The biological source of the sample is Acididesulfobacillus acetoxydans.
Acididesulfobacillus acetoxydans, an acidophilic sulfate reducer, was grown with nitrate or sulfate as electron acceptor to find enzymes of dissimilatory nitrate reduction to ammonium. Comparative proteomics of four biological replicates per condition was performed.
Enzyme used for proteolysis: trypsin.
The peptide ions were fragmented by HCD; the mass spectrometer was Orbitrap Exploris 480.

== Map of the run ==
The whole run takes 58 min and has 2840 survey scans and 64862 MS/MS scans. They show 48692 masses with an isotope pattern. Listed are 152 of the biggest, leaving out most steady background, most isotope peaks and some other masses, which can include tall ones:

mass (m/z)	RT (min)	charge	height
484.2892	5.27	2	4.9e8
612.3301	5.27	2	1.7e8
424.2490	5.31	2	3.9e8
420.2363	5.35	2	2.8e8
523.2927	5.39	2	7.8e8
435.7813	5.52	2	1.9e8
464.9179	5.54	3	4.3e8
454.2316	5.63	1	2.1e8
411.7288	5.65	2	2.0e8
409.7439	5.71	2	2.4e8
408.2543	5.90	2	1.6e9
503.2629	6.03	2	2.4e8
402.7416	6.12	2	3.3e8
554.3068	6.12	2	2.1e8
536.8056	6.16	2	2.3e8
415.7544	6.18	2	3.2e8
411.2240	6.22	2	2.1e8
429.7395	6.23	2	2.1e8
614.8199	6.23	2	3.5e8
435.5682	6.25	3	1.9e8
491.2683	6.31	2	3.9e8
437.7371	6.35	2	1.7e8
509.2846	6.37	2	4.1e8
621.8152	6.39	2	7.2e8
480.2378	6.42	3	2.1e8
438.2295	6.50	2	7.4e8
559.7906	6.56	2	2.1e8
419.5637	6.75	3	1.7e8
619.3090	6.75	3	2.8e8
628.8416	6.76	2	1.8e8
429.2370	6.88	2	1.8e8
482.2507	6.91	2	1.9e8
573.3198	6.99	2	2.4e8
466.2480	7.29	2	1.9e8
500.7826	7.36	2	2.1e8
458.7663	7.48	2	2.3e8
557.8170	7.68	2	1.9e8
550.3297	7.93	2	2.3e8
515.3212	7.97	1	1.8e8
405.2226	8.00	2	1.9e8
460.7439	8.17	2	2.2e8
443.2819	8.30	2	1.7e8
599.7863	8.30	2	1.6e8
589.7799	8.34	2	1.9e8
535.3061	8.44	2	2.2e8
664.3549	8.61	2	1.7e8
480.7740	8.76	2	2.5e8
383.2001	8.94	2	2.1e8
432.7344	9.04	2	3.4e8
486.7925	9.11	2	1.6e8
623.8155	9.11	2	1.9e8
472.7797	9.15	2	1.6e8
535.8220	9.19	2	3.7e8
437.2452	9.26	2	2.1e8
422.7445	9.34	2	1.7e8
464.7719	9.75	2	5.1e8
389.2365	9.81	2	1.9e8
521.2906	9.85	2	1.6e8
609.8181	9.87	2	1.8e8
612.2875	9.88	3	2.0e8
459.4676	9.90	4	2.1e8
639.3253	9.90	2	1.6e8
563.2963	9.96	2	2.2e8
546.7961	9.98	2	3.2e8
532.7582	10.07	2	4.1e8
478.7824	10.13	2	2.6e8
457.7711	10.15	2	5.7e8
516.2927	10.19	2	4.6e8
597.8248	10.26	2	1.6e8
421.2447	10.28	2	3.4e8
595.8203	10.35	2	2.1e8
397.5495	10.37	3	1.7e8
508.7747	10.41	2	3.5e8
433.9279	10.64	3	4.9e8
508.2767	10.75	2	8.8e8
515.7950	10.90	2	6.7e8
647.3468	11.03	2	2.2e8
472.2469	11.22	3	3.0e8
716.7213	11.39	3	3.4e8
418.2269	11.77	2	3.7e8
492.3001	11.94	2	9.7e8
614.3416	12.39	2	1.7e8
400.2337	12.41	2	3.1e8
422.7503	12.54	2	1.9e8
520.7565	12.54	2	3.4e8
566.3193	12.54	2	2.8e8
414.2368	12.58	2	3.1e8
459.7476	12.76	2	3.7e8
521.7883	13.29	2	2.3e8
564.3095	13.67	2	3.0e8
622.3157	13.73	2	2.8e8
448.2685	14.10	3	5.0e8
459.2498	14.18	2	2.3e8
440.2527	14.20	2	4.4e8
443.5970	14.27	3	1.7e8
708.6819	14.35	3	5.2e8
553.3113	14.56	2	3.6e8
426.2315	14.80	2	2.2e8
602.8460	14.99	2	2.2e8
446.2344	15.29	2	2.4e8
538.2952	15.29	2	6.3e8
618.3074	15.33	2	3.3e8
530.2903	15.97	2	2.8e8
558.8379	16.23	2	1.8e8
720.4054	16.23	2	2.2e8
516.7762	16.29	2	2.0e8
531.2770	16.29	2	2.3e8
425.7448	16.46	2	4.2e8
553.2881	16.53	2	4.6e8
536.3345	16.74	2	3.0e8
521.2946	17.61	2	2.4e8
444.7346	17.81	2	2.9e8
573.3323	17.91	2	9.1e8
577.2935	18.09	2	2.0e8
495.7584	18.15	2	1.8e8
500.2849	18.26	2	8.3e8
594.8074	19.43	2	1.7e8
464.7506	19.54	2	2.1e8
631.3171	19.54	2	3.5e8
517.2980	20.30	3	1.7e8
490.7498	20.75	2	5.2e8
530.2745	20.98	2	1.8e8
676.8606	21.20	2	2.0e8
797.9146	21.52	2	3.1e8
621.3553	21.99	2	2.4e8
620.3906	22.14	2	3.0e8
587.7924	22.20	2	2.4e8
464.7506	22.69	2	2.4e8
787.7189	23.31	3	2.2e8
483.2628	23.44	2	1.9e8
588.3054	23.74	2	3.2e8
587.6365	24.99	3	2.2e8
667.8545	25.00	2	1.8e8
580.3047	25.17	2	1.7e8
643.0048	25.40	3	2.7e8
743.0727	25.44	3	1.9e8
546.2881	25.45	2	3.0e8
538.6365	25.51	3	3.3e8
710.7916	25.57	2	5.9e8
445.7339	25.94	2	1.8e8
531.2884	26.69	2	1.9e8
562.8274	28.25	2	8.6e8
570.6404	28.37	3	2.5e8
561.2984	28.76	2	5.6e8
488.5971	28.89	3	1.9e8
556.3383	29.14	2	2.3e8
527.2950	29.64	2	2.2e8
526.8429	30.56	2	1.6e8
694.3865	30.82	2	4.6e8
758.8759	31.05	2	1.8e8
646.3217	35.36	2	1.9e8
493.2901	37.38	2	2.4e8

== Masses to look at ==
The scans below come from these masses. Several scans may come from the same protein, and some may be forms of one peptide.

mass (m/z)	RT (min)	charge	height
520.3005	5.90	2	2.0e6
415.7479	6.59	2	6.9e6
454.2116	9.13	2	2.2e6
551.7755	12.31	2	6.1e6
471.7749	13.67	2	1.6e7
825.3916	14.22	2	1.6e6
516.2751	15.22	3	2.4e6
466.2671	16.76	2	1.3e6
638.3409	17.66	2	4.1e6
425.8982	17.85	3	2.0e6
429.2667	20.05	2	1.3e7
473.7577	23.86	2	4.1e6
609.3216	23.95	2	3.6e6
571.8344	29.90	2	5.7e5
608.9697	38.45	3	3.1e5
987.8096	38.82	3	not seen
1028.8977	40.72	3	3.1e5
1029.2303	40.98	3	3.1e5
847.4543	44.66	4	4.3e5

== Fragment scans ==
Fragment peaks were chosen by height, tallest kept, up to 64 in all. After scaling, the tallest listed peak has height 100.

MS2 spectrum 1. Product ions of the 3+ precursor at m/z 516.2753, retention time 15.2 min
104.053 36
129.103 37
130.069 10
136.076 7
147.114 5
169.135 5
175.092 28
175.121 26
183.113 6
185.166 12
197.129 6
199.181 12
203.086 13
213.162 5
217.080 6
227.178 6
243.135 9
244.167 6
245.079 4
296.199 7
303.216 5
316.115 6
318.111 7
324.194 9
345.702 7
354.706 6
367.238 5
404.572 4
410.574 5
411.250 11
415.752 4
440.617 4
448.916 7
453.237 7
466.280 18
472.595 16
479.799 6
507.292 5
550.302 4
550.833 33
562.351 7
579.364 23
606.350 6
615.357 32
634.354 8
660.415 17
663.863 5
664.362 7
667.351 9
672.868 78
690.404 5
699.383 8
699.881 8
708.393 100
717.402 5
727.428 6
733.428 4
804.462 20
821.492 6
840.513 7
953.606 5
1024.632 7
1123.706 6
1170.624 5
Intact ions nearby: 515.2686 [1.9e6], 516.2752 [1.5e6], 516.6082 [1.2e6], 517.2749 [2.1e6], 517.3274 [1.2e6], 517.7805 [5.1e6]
Annotated peaks: 175.12 y1 +R, 717.40 y6, 415.75 y7^2 +L, 479.80 y8^2 +K, 550.83 y10^2 +AA, 615.36 y11^2 +E, 410.57 y11^3, 672.87 y12^2 +D, 448.92 y12^3, 708.39 y13^2 +A, 472.60 y13^3, 203.09 b2 +MA, 318.11 b3 +D, 699.38 y6-H2O, 606.35 y11-H2O^2, 663.86 y12-H2O^2, 664.36 y12-NH3^2, 699.88 y13-NH3^2, 175.09 a2, 245.08 internal DE, 316.12 internal ADE, 104.05 M immonium
ID: MADEAAKLTGLRDR - firm
Source protein: Cysteine desulfurase IscS (iscS, A0A8S0WNZ6)

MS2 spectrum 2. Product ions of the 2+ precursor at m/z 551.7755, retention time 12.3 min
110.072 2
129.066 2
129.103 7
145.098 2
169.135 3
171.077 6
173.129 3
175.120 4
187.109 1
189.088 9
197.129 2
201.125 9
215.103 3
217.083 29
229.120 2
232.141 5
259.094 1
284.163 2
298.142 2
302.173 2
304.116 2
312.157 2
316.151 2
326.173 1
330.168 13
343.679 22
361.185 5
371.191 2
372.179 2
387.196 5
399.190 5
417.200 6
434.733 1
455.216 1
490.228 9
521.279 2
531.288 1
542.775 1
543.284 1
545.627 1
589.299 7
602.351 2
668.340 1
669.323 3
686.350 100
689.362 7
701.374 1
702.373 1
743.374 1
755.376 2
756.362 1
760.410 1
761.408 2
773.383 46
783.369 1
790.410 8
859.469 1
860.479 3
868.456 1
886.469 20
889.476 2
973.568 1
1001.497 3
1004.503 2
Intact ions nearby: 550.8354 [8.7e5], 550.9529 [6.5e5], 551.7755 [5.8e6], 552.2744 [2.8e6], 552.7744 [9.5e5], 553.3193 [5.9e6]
Annotated peaks: 175.12 y1 +R, 232.14 y2 +G, 361.19 y3 +E, 490.23 y4 +E, 589.30 y5 +V, 686.35 y6 +P, 343.68 y6^2, 773.38 y7 +S, 387.20 y7^2, 886.47 y8 +L, 1001.50 y9 +D, 217.08 b2 +TD, 330.17 b3 +L, 417.20 b4 +S, 668.34 y6-H2O, 669.32 y6-NH3, 755.38 y7-H2O, 756.36 y7-NH3, 868.46 y8-H2O, 434.73 y8-H2O^2, 312.16 b3-H2O, 399.19 b4-H2O, 189.09 a2, 302.17 a3, 542.78 precursor-H2O^2, 169.14 internal PV-CO, 173.13 internal LS-CO, 197.13 internal PV, 201.13 internal LS, 229.12 internal DL, 259.09 internal EE, 284.16 internal SPV, 298.14 internal DLS-H2O, 316.15 internal DLS, 326.17 internal PVE, 455.22 internal PVEE
ID: TDLSPVEEGR - firm
Source protein: ParB-like nuclease domain protein (DEACI_0442, A0A8S0VVM7)
Apparently also in the isolation window: VDVTSAEQVR (2+), giving 215.10 b2, 531.29 y4, 689.36 y6, 790.41 y7, 889.48 y8, 1004.50 y9

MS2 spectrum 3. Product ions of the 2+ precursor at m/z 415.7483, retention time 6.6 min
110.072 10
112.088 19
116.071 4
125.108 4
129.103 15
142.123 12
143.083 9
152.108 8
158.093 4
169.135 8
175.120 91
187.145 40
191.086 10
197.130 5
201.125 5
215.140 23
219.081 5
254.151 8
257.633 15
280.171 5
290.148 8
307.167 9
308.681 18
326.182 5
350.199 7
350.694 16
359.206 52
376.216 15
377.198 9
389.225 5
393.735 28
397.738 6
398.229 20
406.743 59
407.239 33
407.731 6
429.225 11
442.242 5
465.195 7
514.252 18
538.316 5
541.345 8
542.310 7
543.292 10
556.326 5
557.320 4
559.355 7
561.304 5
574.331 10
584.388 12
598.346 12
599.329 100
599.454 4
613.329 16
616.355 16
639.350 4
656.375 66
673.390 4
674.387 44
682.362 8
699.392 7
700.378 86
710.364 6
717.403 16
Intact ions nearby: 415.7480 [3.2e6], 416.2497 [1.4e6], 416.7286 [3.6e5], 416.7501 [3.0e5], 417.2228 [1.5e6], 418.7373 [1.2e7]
Annotated peaks: 175.12 y1 +R, 290.15 y2 +D, 280.17 y4^2 +LR, 616.36 y5 +G, 308.68 y5^2, 717.40 y6 +T, 359.21 y6^2, 215.14 b2 +LT, 541.35 b5 +GLR, 656.38 b6 +D, 158.09 y1-NH3, 429.23 y3-NH3, 542.31 y4-NH3, 598.35 y5-H2O, 599.33 y5-NH3, 699.39 y6-H2O, 700.38 y6-NH3, 350.20 y6-H2O^2, 350.69 y6-NH3^2, 197.13 b2-H2O, 254.15 b3-H2O, 639.35 b6-NH3, 187.15 a2, 406.74 precursor-H2O^2, 407.24 precursor-NH3^2, 442.24 internal GLRD, 112.09 R-NH3 immonium
ID: LTGLRDR - fair
Source protein: Cysteine desulfurase IscS (iscS, A0A8S0WNZ6), if the peptide is right

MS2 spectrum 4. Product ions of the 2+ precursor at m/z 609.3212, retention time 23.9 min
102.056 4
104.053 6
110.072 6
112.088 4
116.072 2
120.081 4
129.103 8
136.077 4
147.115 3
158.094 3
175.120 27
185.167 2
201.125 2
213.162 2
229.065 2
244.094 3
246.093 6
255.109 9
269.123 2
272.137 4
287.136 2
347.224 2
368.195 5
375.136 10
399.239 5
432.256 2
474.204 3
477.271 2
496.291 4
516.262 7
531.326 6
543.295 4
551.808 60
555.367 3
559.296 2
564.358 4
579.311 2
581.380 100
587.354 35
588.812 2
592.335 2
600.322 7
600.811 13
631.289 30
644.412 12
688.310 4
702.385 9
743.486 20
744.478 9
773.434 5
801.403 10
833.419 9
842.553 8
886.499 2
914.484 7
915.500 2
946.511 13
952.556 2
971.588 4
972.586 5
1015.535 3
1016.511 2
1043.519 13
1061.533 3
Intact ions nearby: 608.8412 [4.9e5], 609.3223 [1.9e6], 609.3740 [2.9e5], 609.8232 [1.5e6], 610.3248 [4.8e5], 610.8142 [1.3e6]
Annotated peaks: 175.12 y1 +R, 587.35 y5, 702.39 y6 +D, 833.42 y7 +M, 946.51 y8 +L, 551.81 y9^2 +R, 272.14 b2 +DR, 516.26 b4 +LM, 631.29 b5 +D, 688.31 b6 +G, 801.40 b7 +I, 914.48 b8 +L, 1043.52 b9 +E, 158.09 y1-NH3, 287.14 y2-NH3, 399.24 y3-H2O, 543.30 y9-NH3^2, 255.11 b2-NH3, 368.20 b3-NH3, 1015.54 a9, 600.32 precursor-H2O^2, 600.81 precursor-NH3^2, 102.06 E immonium, 104.05 M immonium, 112.09 R-NH3 immonium
ID: DRLMDGILER - firm
Source protein: Cysteine desulfurase IscS (iscS, A0A8S0WNZ6)
Apparently also in the isolation window: MNEVVIVSAVR (2+), giving 246.09 b2, 375.14 b3, 432.26 y4, 474.20 b4, 531.33 y5, 644.41 y6, 743.49 y7, 842.55 y8, 971.59 y9

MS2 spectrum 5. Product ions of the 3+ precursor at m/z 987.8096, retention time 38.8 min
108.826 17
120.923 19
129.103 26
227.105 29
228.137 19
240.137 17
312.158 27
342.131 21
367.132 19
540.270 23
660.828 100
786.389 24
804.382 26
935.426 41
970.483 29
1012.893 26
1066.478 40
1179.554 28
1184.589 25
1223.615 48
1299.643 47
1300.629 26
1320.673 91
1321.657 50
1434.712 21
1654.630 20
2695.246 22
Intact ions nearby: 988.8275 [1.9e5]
Annotated peaks: 540.27 y4, 804.38 y6 +TY, 935.43 y7 +M, 1066.48 y8 +M, 1179.55 y9 +L, 786.39 b7, 1184.59 b11, 1299.64 b12 +D, 129.10 y1-H2O, 970.48 b9-H2O, 312.16 internal PVD, 342.13 internal DPE
ID: VYLDHSATTPVDPEVASLMMTYYTEK - good
Source protein: Cysteine desulfurase IscS (iscS, A0A8S0WNZ6)

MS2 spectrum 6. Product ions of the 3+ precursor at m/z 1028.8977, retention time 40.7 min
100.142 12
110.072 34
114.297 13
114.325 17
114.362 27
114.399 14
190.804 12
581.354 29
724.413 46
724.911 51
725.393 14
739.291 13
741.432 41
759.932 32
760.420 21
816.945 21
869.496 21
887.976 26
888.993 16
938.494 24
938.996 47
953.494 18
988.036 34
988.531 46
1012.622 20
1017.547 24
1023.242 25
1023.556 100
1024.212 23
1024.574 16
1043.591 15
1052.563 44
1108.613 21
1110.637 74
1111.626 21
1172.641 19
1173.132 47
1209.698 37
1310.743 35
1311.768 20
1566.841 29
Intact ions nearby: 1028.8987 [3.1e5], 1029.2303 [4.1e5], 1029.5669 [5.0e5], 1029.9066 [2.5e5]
Annotated peaks: 741.43 y7, 869.50 y8 +Q, 1110.64 y11 +GAI, 1209.70 y12 +V, 1566.84 y15 +NNE, 887.98 y17^2 +HA, 953.49 y18^2 +M, 1310.74 b12, 724.41 b13^2 +H, 759.93 b14^2 +A, 816.95 b15^2 +N, 938.49 b17^2 +NE, 988.04 b18^2 +V, 1108.61 b21^2 +GAI, 1172.64 b22^2 +Q, 581.35 b11-H2O^2, 1023.24 precursor-NH3^3, 110.07 H immonium, 724.91 b13^2 iso1, 939.00 b17^2 iso1, 988.53 b18^2 iso1, 1173.13 b22^2 iso1
ID: AIRPDTILLSVMHANNEVGAIQPVAEIGR - good
Source protein: Cysteine desulfurase IscS (iscS, A0A8S0WNZ6)

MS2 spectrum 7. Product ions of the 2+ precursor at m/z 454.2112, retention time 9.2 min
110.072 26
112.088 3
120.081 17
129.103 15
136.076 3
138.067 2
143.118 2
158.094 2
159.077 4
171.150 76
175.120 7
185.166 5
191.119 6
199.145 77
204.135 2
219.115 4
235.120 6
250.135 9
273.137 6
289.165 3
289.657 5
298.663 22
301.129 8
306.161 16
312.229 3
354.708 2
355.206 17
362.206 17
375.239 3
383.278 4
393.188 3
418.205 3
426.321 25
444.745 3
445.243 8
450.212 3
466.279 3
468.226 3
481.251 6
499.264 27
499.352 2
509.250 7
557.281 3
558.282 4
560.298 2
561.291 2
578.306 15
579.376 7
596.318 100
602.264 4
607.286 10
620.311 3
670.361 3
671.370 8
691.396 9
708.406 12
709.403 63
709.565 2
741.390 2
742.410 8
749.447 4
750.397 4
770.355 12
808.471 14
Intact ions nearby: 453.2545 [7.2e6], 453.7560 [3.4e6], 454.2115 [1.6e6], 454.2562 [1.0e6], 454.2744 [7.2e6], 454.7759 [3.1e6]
Annotated peaks: 175.12 y1 +R, 306.16 y2 +M, 607.29 y5 +SVD, 770.36 y6 +Y, 301.13 b2 +HY, 602.26 b5 +SVD, 158.09 y1-NH3, 273.14 a2, 110.07 H immonium, 112.09 R-NH3 immonium, 136.08 Y immonium
ID: HYSVDMR - good
Source protein: threonine ammonia-lyase (DEACI_0163, A0A8S0XUL3)

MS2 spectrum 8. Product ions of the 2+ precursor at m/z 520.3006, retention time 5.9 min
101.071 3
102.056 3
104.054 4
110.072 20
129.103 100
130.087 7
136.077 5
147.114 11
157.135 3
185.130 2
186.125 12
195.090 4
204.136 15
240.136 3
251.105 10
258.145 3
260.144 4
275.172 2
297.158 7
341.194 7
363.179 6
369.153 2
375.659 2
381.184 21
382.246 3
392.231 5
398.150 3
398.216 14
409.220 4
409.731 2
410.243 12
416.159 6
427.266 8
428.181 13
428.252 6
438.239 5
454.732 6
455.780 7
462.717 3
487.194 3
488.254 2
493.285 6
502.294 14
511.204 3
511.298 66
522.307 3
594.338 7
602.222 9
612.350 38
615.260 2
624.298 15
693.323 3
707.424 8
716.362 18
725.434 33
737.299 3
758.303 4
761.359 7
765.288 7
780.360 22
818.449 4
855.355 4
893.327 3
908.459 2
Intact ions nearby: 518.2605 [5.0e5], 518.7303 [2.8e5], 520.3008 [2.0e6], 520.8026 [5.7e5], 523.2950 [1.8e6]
Annotated peaks: 147.11 y1 +K, 204.14 y2 +G, 341.19 y3 +H, 398.22 y4 +G, 511.30 y5 +L, 612.35 y6 +T, 725.43 y7 +L, 427.27 y8^2 +K, 455.78 y9^2 +G, 428.25 b4, 129.10 y1-H2O, 130.09 y1-NH3, 186.13 y2-H2O, 594.34 y6-H2O, 707.42 y7-H2O, 297.16 b3-H2O, 410.24 b4-H2O, 818.45 b8-H2O, 409.73 b8-H2O^2, 438.24 b9-H2O^2, 102.06 a1, 195.09 internal GH, 409.22 internal TLGH, 110.07 H immonium
ID: EGKLTLGHGK - firm
Source protein: ParB-like nuclease domain protein (DEACI_0442, A0A8S0VVM7)
Apparently also in the isolation window: DYHGEYQK (2+), giving 275.17 y2, 416.16 b3, 602.22 b5, 624.30 y5, 761.36 y6, 765.29 b6

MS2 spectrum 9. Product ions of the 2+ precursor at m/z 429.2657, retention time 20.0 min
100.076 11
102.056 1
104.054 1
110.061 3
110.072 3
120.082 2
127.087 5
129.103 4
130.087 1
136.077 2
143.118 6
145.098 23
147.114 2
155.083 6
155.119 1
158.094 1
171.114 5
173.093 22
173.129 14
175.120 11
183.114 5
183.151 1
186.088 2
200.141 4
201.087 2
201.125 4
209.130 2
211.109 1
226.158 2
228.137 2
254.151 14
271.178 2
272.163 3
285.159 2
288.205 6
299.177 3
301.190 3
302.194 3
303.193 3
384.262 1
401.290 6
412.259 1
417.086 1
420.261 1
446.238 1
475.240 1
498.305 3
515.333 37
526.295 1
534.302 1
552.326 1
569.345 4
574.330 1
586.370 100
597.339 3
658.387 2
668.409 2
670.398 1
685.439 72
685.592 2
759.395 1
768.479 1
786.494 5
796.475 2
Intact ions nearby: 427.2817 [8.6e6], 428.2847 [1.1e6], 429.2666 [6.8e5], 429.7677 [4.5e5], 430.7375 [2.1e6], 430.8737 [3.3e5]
Annotated peaks: 175.12 y1 +R, 288.21 y2 +L, 401.29 y3 +L, 515.33 y4 +N, 586.37 y5 +A, 685.44 y6 +V, 786.49 y7 +T, 173.09 b2 +AT, 272.16 b3 +V, 158.09 y1-NH3, 271.18 y2-NH3, 384.26 y3-NH3, 498.31 y4-NH3, 569.35 y5-NH3, 668.41 y6-NH3, 768.48 y7-H2O, 155.08 b2-H2O, 254.15 b3-H2O, 145.10 a2, 420.26 precursor-H2O^2, 143.12 internal VA-CO, 171.11 internal VA, 173.13 internal TV-CO, 183.11 internal TV-H2O, 186.09 internal AN, 200.14 internal NL-CO, 201.13 internal TV, 228.14 internal NL, 285.16 internal VAN, 412.26 internal ANLL
ID: ATVANLLR - firm
Source protein: ParB-like nuclease domain protein (DEACI_0442, A0A8S0VVM7)

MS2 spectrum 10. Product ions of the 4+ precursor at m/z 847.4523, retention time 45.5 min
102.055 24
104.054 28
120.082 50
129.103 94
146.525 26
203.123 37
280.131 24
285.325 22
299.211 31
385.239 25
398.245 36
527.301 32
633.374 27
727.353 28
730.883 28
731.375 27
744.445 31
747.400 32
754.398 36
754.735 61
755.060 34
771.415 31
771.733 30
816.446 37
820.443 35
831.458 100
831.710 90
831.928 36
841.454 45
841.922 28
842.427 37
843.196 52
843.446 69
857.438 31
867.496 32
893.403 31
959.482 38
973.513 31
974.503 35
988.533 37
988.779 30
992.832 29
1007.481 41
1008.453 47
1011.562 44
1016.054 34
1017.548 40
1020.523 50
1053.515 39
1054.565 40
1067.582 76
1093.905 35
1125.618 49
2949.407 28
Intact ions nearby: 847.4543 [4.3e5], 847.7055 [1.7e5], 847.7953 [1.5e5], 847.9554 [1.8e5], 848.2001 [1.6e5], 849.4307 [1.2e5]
Annotated peaks: nothing assigned
ID: unassigned

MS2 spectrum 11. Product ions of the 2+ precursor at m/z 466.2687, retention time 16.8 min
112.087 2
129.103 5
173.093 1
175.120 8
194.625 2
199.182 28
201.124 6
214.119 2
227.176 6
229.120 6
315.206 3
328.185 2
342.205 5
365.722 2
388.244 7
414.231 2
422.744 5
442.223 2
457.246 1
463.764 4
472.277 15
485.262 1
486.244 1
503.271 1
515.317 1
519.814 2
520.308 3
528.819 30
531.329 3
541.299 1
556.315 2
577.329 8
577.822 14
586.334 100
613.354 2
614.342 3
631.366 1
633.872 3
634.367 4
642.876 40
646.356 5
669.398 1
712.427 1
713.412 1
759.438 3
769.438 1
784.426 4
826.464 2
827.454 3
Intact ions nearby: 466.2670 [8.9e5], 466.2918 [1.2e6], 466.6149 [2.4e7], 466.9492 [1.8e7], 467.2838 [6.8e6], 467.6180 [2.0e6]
Annotated peaks: 175.12 y1 +R, 531.33 y5, 646.36 y6 +D, 759.44 y7 +L, 173.09 b2 +AT, 112.09 R-NH3 immonium
ID: ATLDGVISR - good
Source protein: threonine ammonia-lyase (DEACI_0163, A0A8S0XUL3)
Apparently also in the isolation window: LLDIVNVKDGRR (3+), giving 227.18 b2, 342.21 b3, 388.24 y3, 503.27 y4, 631.37 y5

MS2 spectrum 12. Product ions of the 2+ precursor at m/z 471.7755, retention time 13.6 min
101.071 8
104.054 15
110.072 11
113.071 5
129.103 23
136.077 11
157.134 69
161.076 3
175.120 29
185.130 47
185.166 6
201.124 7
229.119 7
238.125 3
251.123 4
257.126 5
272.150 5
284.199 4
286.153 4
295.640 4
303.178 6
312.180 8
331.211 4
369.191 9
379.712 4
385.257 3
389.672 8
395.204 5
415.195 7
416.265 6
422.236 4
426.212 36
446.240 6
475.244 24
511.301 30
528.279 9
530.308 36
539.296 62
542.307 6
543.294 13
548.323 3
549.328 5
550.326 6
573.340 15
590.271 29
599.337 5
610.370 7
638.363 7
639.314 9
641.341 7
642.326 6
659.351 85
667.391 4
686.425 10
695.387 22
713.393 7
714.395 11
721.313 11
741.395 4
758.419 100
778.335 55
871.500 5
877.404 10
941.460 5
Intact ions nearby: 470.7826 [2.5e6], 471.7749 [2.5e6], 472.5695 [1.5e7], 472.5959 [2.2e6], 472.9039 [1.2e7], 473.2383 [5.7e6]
Annotated peaks: 175.12 y1 +R, 303.18 y2 +Q, 416.27 y3 +L, 530.31 y4 +N, 659.35 y5 +E, 758.42 y6 +V, 379.71 y6^2, 871.50 y7 +L, 185.13 b2 +AL, 284.20 b3 +V, 286.15 y2-NH3, 641.34 y5-H2O, 642.33 y5-NH3, 741.40 y6-NH3, 157.13 a2, 201.12 internal VE-CO, 229.12 internal VE, 101.07 Q immonium
ID: ALVENLQR - firm
Source protein: ParB-like nuclease domain protein (DEACI_0442, A0A8S0VVM7)
Apparently also in the isolation window: RPDGIVGMDYHR (3+), giving 312.18 y2, 369.19 b3, 426.21 b4, 475.24 y3, 539.30 b5, 590.27 y4, 638.36 b6, 695.39 b7, 721.31 y5, 778.34 y6, 877.40 y7, 941.46 b9

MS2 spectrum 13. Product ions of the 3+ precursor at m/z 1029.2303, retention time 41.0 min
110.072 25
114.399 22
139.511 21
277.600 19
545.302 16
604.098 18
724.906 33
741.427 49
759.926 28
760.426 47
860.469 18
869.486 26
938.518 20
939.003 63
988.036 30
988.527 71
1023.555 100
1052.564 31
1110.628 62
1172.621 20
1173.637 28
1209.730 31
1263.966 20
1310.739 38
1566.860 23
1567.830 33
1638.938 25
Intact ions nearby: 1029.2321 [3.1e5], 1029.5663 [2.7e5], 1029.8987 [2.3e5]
Annotated peaks: 545.30 y5, 741.43 y7 +PV, 869.49 y8 +Q, 1110.63 y11 +GAI, 1310.74 b12, 759.93 b14^2 +HA, 988.04 b18^2, 1172.62 b22^2, 110.07 H immonium, 760.43 b14^2 iso1
ID: AIRPDTILLSVMHANNEVGAIQPVAEIGR selected as M+1 - speculative; else AIRPDTILLSVMHANN(+0.98)EVGAIQPVAEIGR - speculative; else AIRPDTILLSVMHAN(+0.98)NEVGAIQPVAEIGR - speculative
Source protein: Cysteine desulfurase IscS (iscS, A0A8S0WNZ6), if the peptide is right

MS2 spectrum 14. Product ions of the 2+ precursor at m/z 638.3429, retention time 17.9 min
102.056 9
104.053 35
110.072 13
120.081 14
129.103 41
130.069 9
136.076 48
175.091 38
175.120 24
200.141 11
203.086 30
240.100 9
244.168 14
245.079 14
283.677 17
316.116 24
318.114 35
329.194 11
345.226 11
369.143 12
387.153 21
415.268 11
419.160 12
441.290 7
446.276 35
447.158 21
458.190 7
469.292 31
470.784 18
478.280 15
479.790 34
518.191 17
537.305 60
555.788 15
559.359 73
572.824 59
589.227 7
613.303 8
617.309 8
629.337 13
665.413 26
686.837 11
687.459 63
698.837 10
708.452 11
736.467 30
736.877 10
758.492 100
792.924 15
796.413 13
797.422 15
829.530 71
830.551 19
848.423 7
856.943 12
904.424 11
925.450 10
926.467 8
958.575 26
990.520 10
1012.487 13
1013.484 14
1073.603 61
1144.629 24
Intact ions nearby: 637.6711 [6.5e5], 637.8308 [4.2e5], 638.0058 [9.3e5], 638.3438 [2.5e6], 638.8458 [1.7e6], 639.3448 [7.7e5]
Compared with scan 1, this peptide measures about 271.13 Da lighter. Recurring here: scan 1's b2, b3 and y1. Moved by the same mass, divided by the ion's charge: scan 1's y6 to 446.28 (y4 here), y10^2 to 415.27 (y8^2 here), y11^2 to 479.79 (y9^2 here), y12^2 to 537.31 (y10^2 here), y13^2 to 572.82 (y11^2 here).
Annotated peaks: 175.12 y1 +R, 345.23 y3 +GL, 446.28 y4 +T, 559.36 y5 +L, 687.46 y6 +K, 758.49 y7 +A, 829.53 y8 +A, 415.27 y8^2, 958.58 y9 +E, 479.79 y9^2, 1073.60 y10 +D, 537.31 y10^2, 1144.63 y11 +A, 572.82 y11^2, 203.09 b2 +MA, 318.11 b3 +D, 447.16 b4 +E, 518.19 b5 +A, 589.23 b6 +A, 470.78 y9-H2O^2, 175.09 a2, 419.16 a4, 629.34 precursor-H2O^2, 200.14 internal AK, 245.08 internal DE, 316.12 internal ADE, 387.15 internal ADEA, 102.06 E immonium, 104.05 M immonium
ID: MADEAAKLTGLR - firm
Source protein: Cysteine desulfurase IscS (iscS, A0A8S0WNZ6)
Apparently also in the isolation window: RAQIPVAYSEGFNPHPK (3+), giving 244.17 y2, 469.29 b4, 478.28 y4, 665.41 b6, 796.41 y7, 1012.49 y9

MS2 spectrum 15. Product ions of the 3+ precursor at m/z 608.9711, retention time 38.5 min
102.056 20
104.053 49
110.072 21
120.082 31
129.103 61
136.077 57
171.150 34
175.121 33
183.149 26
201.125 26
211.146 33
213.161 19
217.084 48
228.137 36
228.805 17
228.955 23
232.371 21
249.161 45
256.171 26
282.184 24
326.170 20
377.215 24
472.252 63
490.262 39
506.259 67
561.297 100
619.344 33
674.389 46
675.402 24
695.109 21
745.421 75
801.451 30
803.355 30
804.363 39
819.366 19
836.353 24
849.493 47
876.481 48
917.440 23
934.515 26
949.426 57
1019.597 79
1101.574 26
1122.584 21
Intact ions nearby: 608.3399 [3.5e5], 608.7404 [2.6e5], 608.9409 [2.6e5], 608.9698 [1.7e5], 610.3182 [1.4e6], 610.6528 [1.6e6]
Annotated peaks: 175.12 y1 +R, 490.26 y4 +DSL, 561.30 y5 +A, 674.39 y6 +L, 745.42 y7 +A, 836.35 b7, 949.43 b8 +L, 472.25 y4-H2O, 104.05 M immonium, 120.08 F immonium
ID: KDFDQDSLMALADSLR - good
Source protein: ParB-like nuclease domain protein (DEACI_0442, A0A8S0VVM7)
Apparently also in the isolation window: TDIYLDPLIKPLGVNHKFGAEVLETTR (5+), giving 217.08 b2, 377.22 y3, 506.26 y4, 619.34 y5, 1122.58 y10

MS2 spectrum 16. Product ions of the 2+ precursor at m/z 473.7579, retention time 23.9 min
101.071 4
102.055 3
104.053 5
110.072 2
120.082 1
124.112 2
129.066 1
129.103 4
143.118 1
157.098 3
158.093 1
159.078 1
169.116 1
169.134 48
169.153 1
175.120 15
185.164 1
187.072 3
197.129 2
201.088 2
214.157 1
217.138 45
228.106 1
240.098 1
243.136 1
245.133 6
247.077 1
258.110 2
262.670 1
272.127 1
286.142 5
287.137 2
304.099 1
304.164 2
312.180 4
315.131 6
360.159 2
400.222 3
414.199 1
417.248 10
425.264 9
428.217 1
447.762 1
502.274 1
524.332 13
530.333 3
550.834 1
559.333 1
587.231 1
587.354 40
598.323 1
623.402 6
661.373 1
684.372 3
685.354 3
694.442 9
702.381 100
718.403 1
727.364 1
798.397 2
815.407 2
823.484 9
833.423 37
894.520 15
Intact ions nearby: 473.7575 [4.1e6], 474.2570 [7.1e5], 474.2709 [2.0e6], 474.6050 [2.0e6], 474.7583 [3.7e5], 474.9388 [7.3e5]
Compared with scan 4, this peptide measures about 271.13 Da lighter. The peaks in common include scan 4's y1, y5, y6 and y7. Shifted by that mass: that scan's b4 to 245.13 (b2 here), b5 to 360.16 (b3 here).
Annotated peaks: 175.12 y1 +R, 304.16 y2 +E, 417.25 y3 +L, 530.33 y4 +I, 587.35 y5 +G, 702.38 y6 +D, 833.42 y7 +M, 245.13 b2 +LM, 360.16 b3 +D, 158.09 y1-NH3, 287.14 y2-NH3, 400.22 y3-NH3, 684.37 y6-H2O, 685.35 y6-NH3, 815.41 y7-H2O, 217.14 a2, 243.14 internal LE, 247.08 internal MD, 304.10 internal MDG, 102.06 E immonium, 104.05 M immonium
ID: LMDGILER - firm
Source protein: Cysteine desulfurase IscS (iscS, A0A8S0WNZ6)
Apparently also in the isolation window: VGEQIAEAVVLHR (3+), giving 157.10 b2, 286.14 b3, 312.18 y2, 414.20 b4, 425.26 y3, 524.33 y4, 598.32 b6, 623.40 y5, 694.44 y6, 727.36 b7, 823.48 y7, 894.52 y8

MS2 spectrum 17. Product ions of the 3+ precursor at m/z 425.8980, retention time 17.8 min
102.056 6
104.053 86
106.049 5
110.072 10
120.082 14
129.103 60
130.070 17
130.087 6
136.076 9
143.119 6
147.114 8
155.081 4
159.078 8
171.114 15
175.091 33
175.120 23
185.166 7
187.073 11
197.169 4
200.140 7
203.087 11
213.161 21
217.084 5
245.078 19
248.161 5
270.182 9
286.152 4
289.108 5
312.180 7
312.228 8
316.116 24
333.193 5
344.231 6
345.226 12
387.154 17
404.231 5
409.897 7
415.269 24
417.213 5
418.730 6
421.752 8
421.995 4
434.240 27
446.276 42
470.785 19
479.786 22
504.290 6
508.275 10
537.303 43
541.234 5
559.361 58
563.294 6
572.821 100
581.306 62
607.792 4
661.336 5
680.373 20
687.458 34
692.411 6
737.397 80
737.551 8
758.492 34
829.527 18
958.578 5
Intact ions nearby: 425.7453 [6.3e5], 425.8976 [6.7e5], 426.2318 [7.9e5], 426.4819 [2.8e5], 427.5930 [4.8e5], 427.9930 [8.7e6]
The same neutral mass as scan 14, in a different charge state and at about the same time. The peaks in common include that scan's y6, y7, y8, y8^2, y9, y9^2, y10^2 and y11^2.
Annotated peaks: 175.12 y1 +R, 345.23 y3 +GL, 446.28 y4 +T, 559.36 y5 +L, 687.46 y6 +K, 344.23 y6^2, 758.49 y7 +A, 829.53 y8 +A, 415.27 y8^2, 958.58 y9 +E, 479.79 y9^2, 537.30 y10^2 +D, 572.82 y11^2 +A, 203.09 b2 +MA, 470.79 y9-H2O^2, 175.09 a2, 159.08 internal TG, 187.07 internal AD, 200.14 internal AK, 217.08 internal DE-CO, 245.08 internal DE, 316.12 internal ADE, 387.15 internal ADEA, 102.06 E immonium, 104.05 M immonium
ID: MADEAAKLTGLR - firm
Source protein: Cysteine desulfurase IscS (iscS, A0A8S0WNZ6)
Apparently also in the isolation window: IGVFTSAR (2+), giving 171.11 b2, 270.18 b3, 434.24 y4, 581.31 y5, 680.37 y6, 737.40 y7

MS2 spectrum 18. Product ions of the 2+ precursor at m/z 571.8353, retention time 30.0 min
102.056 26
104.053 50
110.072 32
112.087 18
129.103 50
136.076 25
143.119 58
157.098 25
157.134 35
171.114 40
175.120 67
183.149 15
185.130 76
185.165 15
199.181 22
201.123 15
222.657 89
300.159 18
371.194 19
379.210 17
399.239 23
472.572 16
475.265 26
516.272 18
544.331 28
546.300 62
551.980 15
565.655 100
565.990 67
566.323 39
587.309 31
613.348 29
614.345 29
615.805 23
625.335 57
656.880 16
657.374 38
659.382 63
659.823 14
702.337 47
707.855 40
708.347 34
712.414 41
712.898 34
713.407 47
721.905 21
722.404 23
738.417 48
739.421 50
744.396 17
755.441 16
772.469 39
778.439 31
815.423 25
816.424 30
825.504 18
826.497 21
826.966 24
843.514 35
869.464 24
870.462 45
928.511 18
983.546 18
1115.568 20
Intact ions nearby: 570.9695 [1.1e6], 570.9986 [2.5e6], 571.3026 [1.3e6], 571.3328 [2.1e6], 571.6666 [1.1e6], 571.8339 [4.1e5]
Annotated peaks: 175.12 y1 +R, 475.27 y4 +SNV, 546.30 y5 +A, 659.38 y6 +L, 772.47 y7 +L, 843.51 y8 +A, 171.11 b2 +GL, 300.16 b3 +E, 371.19 b4 +A, 755.44 b8, 869.46 b9 +N, 825.50 y8-H2O, 826.50 y8-NH3, 143.12 a2, 102.06 E immonium, 112.09 R-NH3 immonium
ID: GLEALLASNVR - firm
Source protein: ParB-like nuclease domain protein (DEACI_0442, A0A8S0VVM7)

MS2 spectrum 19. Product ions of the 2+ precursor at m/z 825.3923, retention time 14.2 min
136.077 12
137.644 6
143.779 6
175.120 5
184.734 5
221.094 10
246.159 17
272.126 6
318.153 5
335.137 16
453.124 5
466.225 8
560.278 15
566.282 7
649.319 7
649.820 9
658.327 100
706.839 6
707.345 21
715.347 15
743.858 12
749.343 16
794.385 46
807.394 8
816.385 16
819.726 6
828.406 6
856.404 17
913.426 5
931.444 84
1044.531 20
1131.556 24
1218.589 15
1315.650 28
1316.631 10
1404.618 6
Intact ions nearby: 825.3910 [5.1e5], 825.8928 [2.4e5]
Annotated peaks: 175.12 y1 +R, 246.16 y2 +A, 560.28 y5 +GQE, 707.35 y6 +F, 794.39 y7 +S, 931.44 y8 +H, 466.23 y8^2, 1044.53 y9 +I, 1131.56 y10 +S, 566.28 y10^2, 1218.59 y11 +S, 1315.65 y12 +P, 658.33 y12^2, 715.35 y13^2 +N, 743.86 y14^2 +G, 221.09 b2 +YG, 335.14 b3 +N, 856.40 b8, 1404.62 b13, 913.43 y8-H2O, 649.32 y12-H2O^2, 649.82 y12-NH3^2, 706.84 y13-NH3^2, 828.41 a8, 816.39 precursor-H2O^2, 272.13 internal PSS, 136.08 Y immonium
ID: YGNPSSIHSFGQEAR - firm
Source protein: Cysteine desulfurase IscS (iscS, A0A8S0WNZ6)

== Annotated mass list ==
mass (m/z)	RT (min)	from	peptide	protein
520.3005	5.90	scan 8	EGKLTLGHGK	ParB-like nuclease domain protein (A0A8S0VVM7)
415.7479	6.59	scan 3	LTGLRDR (uncertain)	iscS, if the peptide is right
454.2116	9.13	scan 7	HYSVDMR	threonine ammonia-lyase (A0A8S0XUL3)
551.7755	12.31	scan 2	TDLSPVEEGR	ParB-like nuclease domain protein (A0A8S0VVM7)
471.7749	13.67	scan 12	ALVENLQR	ParB-like nuclease domain protein (A0A8S0VVM7)
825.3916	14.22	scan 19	YGNPSSIHSFGQEAR	iscS
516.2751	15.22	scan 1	MADEAAKLTGLRDR	iscS
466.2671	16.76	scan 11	ATLDGVISR	threonine ammonia-lyase (A0A8S0XUL3)
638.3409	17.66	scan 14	MADEAAKLTGLR	iscS
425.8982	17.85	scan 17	MADEAAKLTGLR	iscS
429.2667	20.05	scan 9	ATVANLLR	ParB-like nuclease domain protein (A0A8S0VVM7)
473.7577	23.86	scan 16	LMDGILER	iscS
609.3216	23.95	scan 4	DRLMDGILER	iscS
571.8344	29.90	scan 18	GLEALLASNVR	ParB-like nuclease domain protein (A0A8S0VVM7)
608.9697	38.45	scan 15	KDFDQDSLMALADSLR	ParB-like nuclease domain protein (A0A8S0VVM7)
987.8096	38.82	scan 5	VYLDHSATTPVDPEVASLMMTYYTEK	iscS
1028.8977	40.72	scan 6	AIRPDTILLSVMHANNEVGAIQPVAEIGR	iscS
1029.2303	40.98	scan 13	AIRPDTILLSVMHANNEVGAIQPVAEIGR selected as M+1 (only a guess)	iscS, if the peptide is right
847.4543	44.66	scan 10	unlabelled	-

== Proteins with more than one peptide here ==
- Scans 1, 4, 5, 6, 14, 16, 17 and 19: 7 peptides of Cysteine desulfurase IscS (iscS, A0A8S0WNZ6). These scans cover residues 4-44, 136-164 and 257-278 of its 395 residues. Scans 3 and 13 may belong here too.
- Scans 2, 8, 9, 12, 15 and 18: 6 peptides of ParB-like nuclease domain protein (DEACI_0442, A0A8S0VVM7). These scans cover residues 9-19, 43-58, 111-128, 153-160 and 174-183 of its 283 residues.
- Scans 7 and 11: 2 peptides of threonine ammonia-lyase (DEACI_0163, A0A8S0XUL3). These scans cover residues 13-21 and 396-402 of its 402 residues.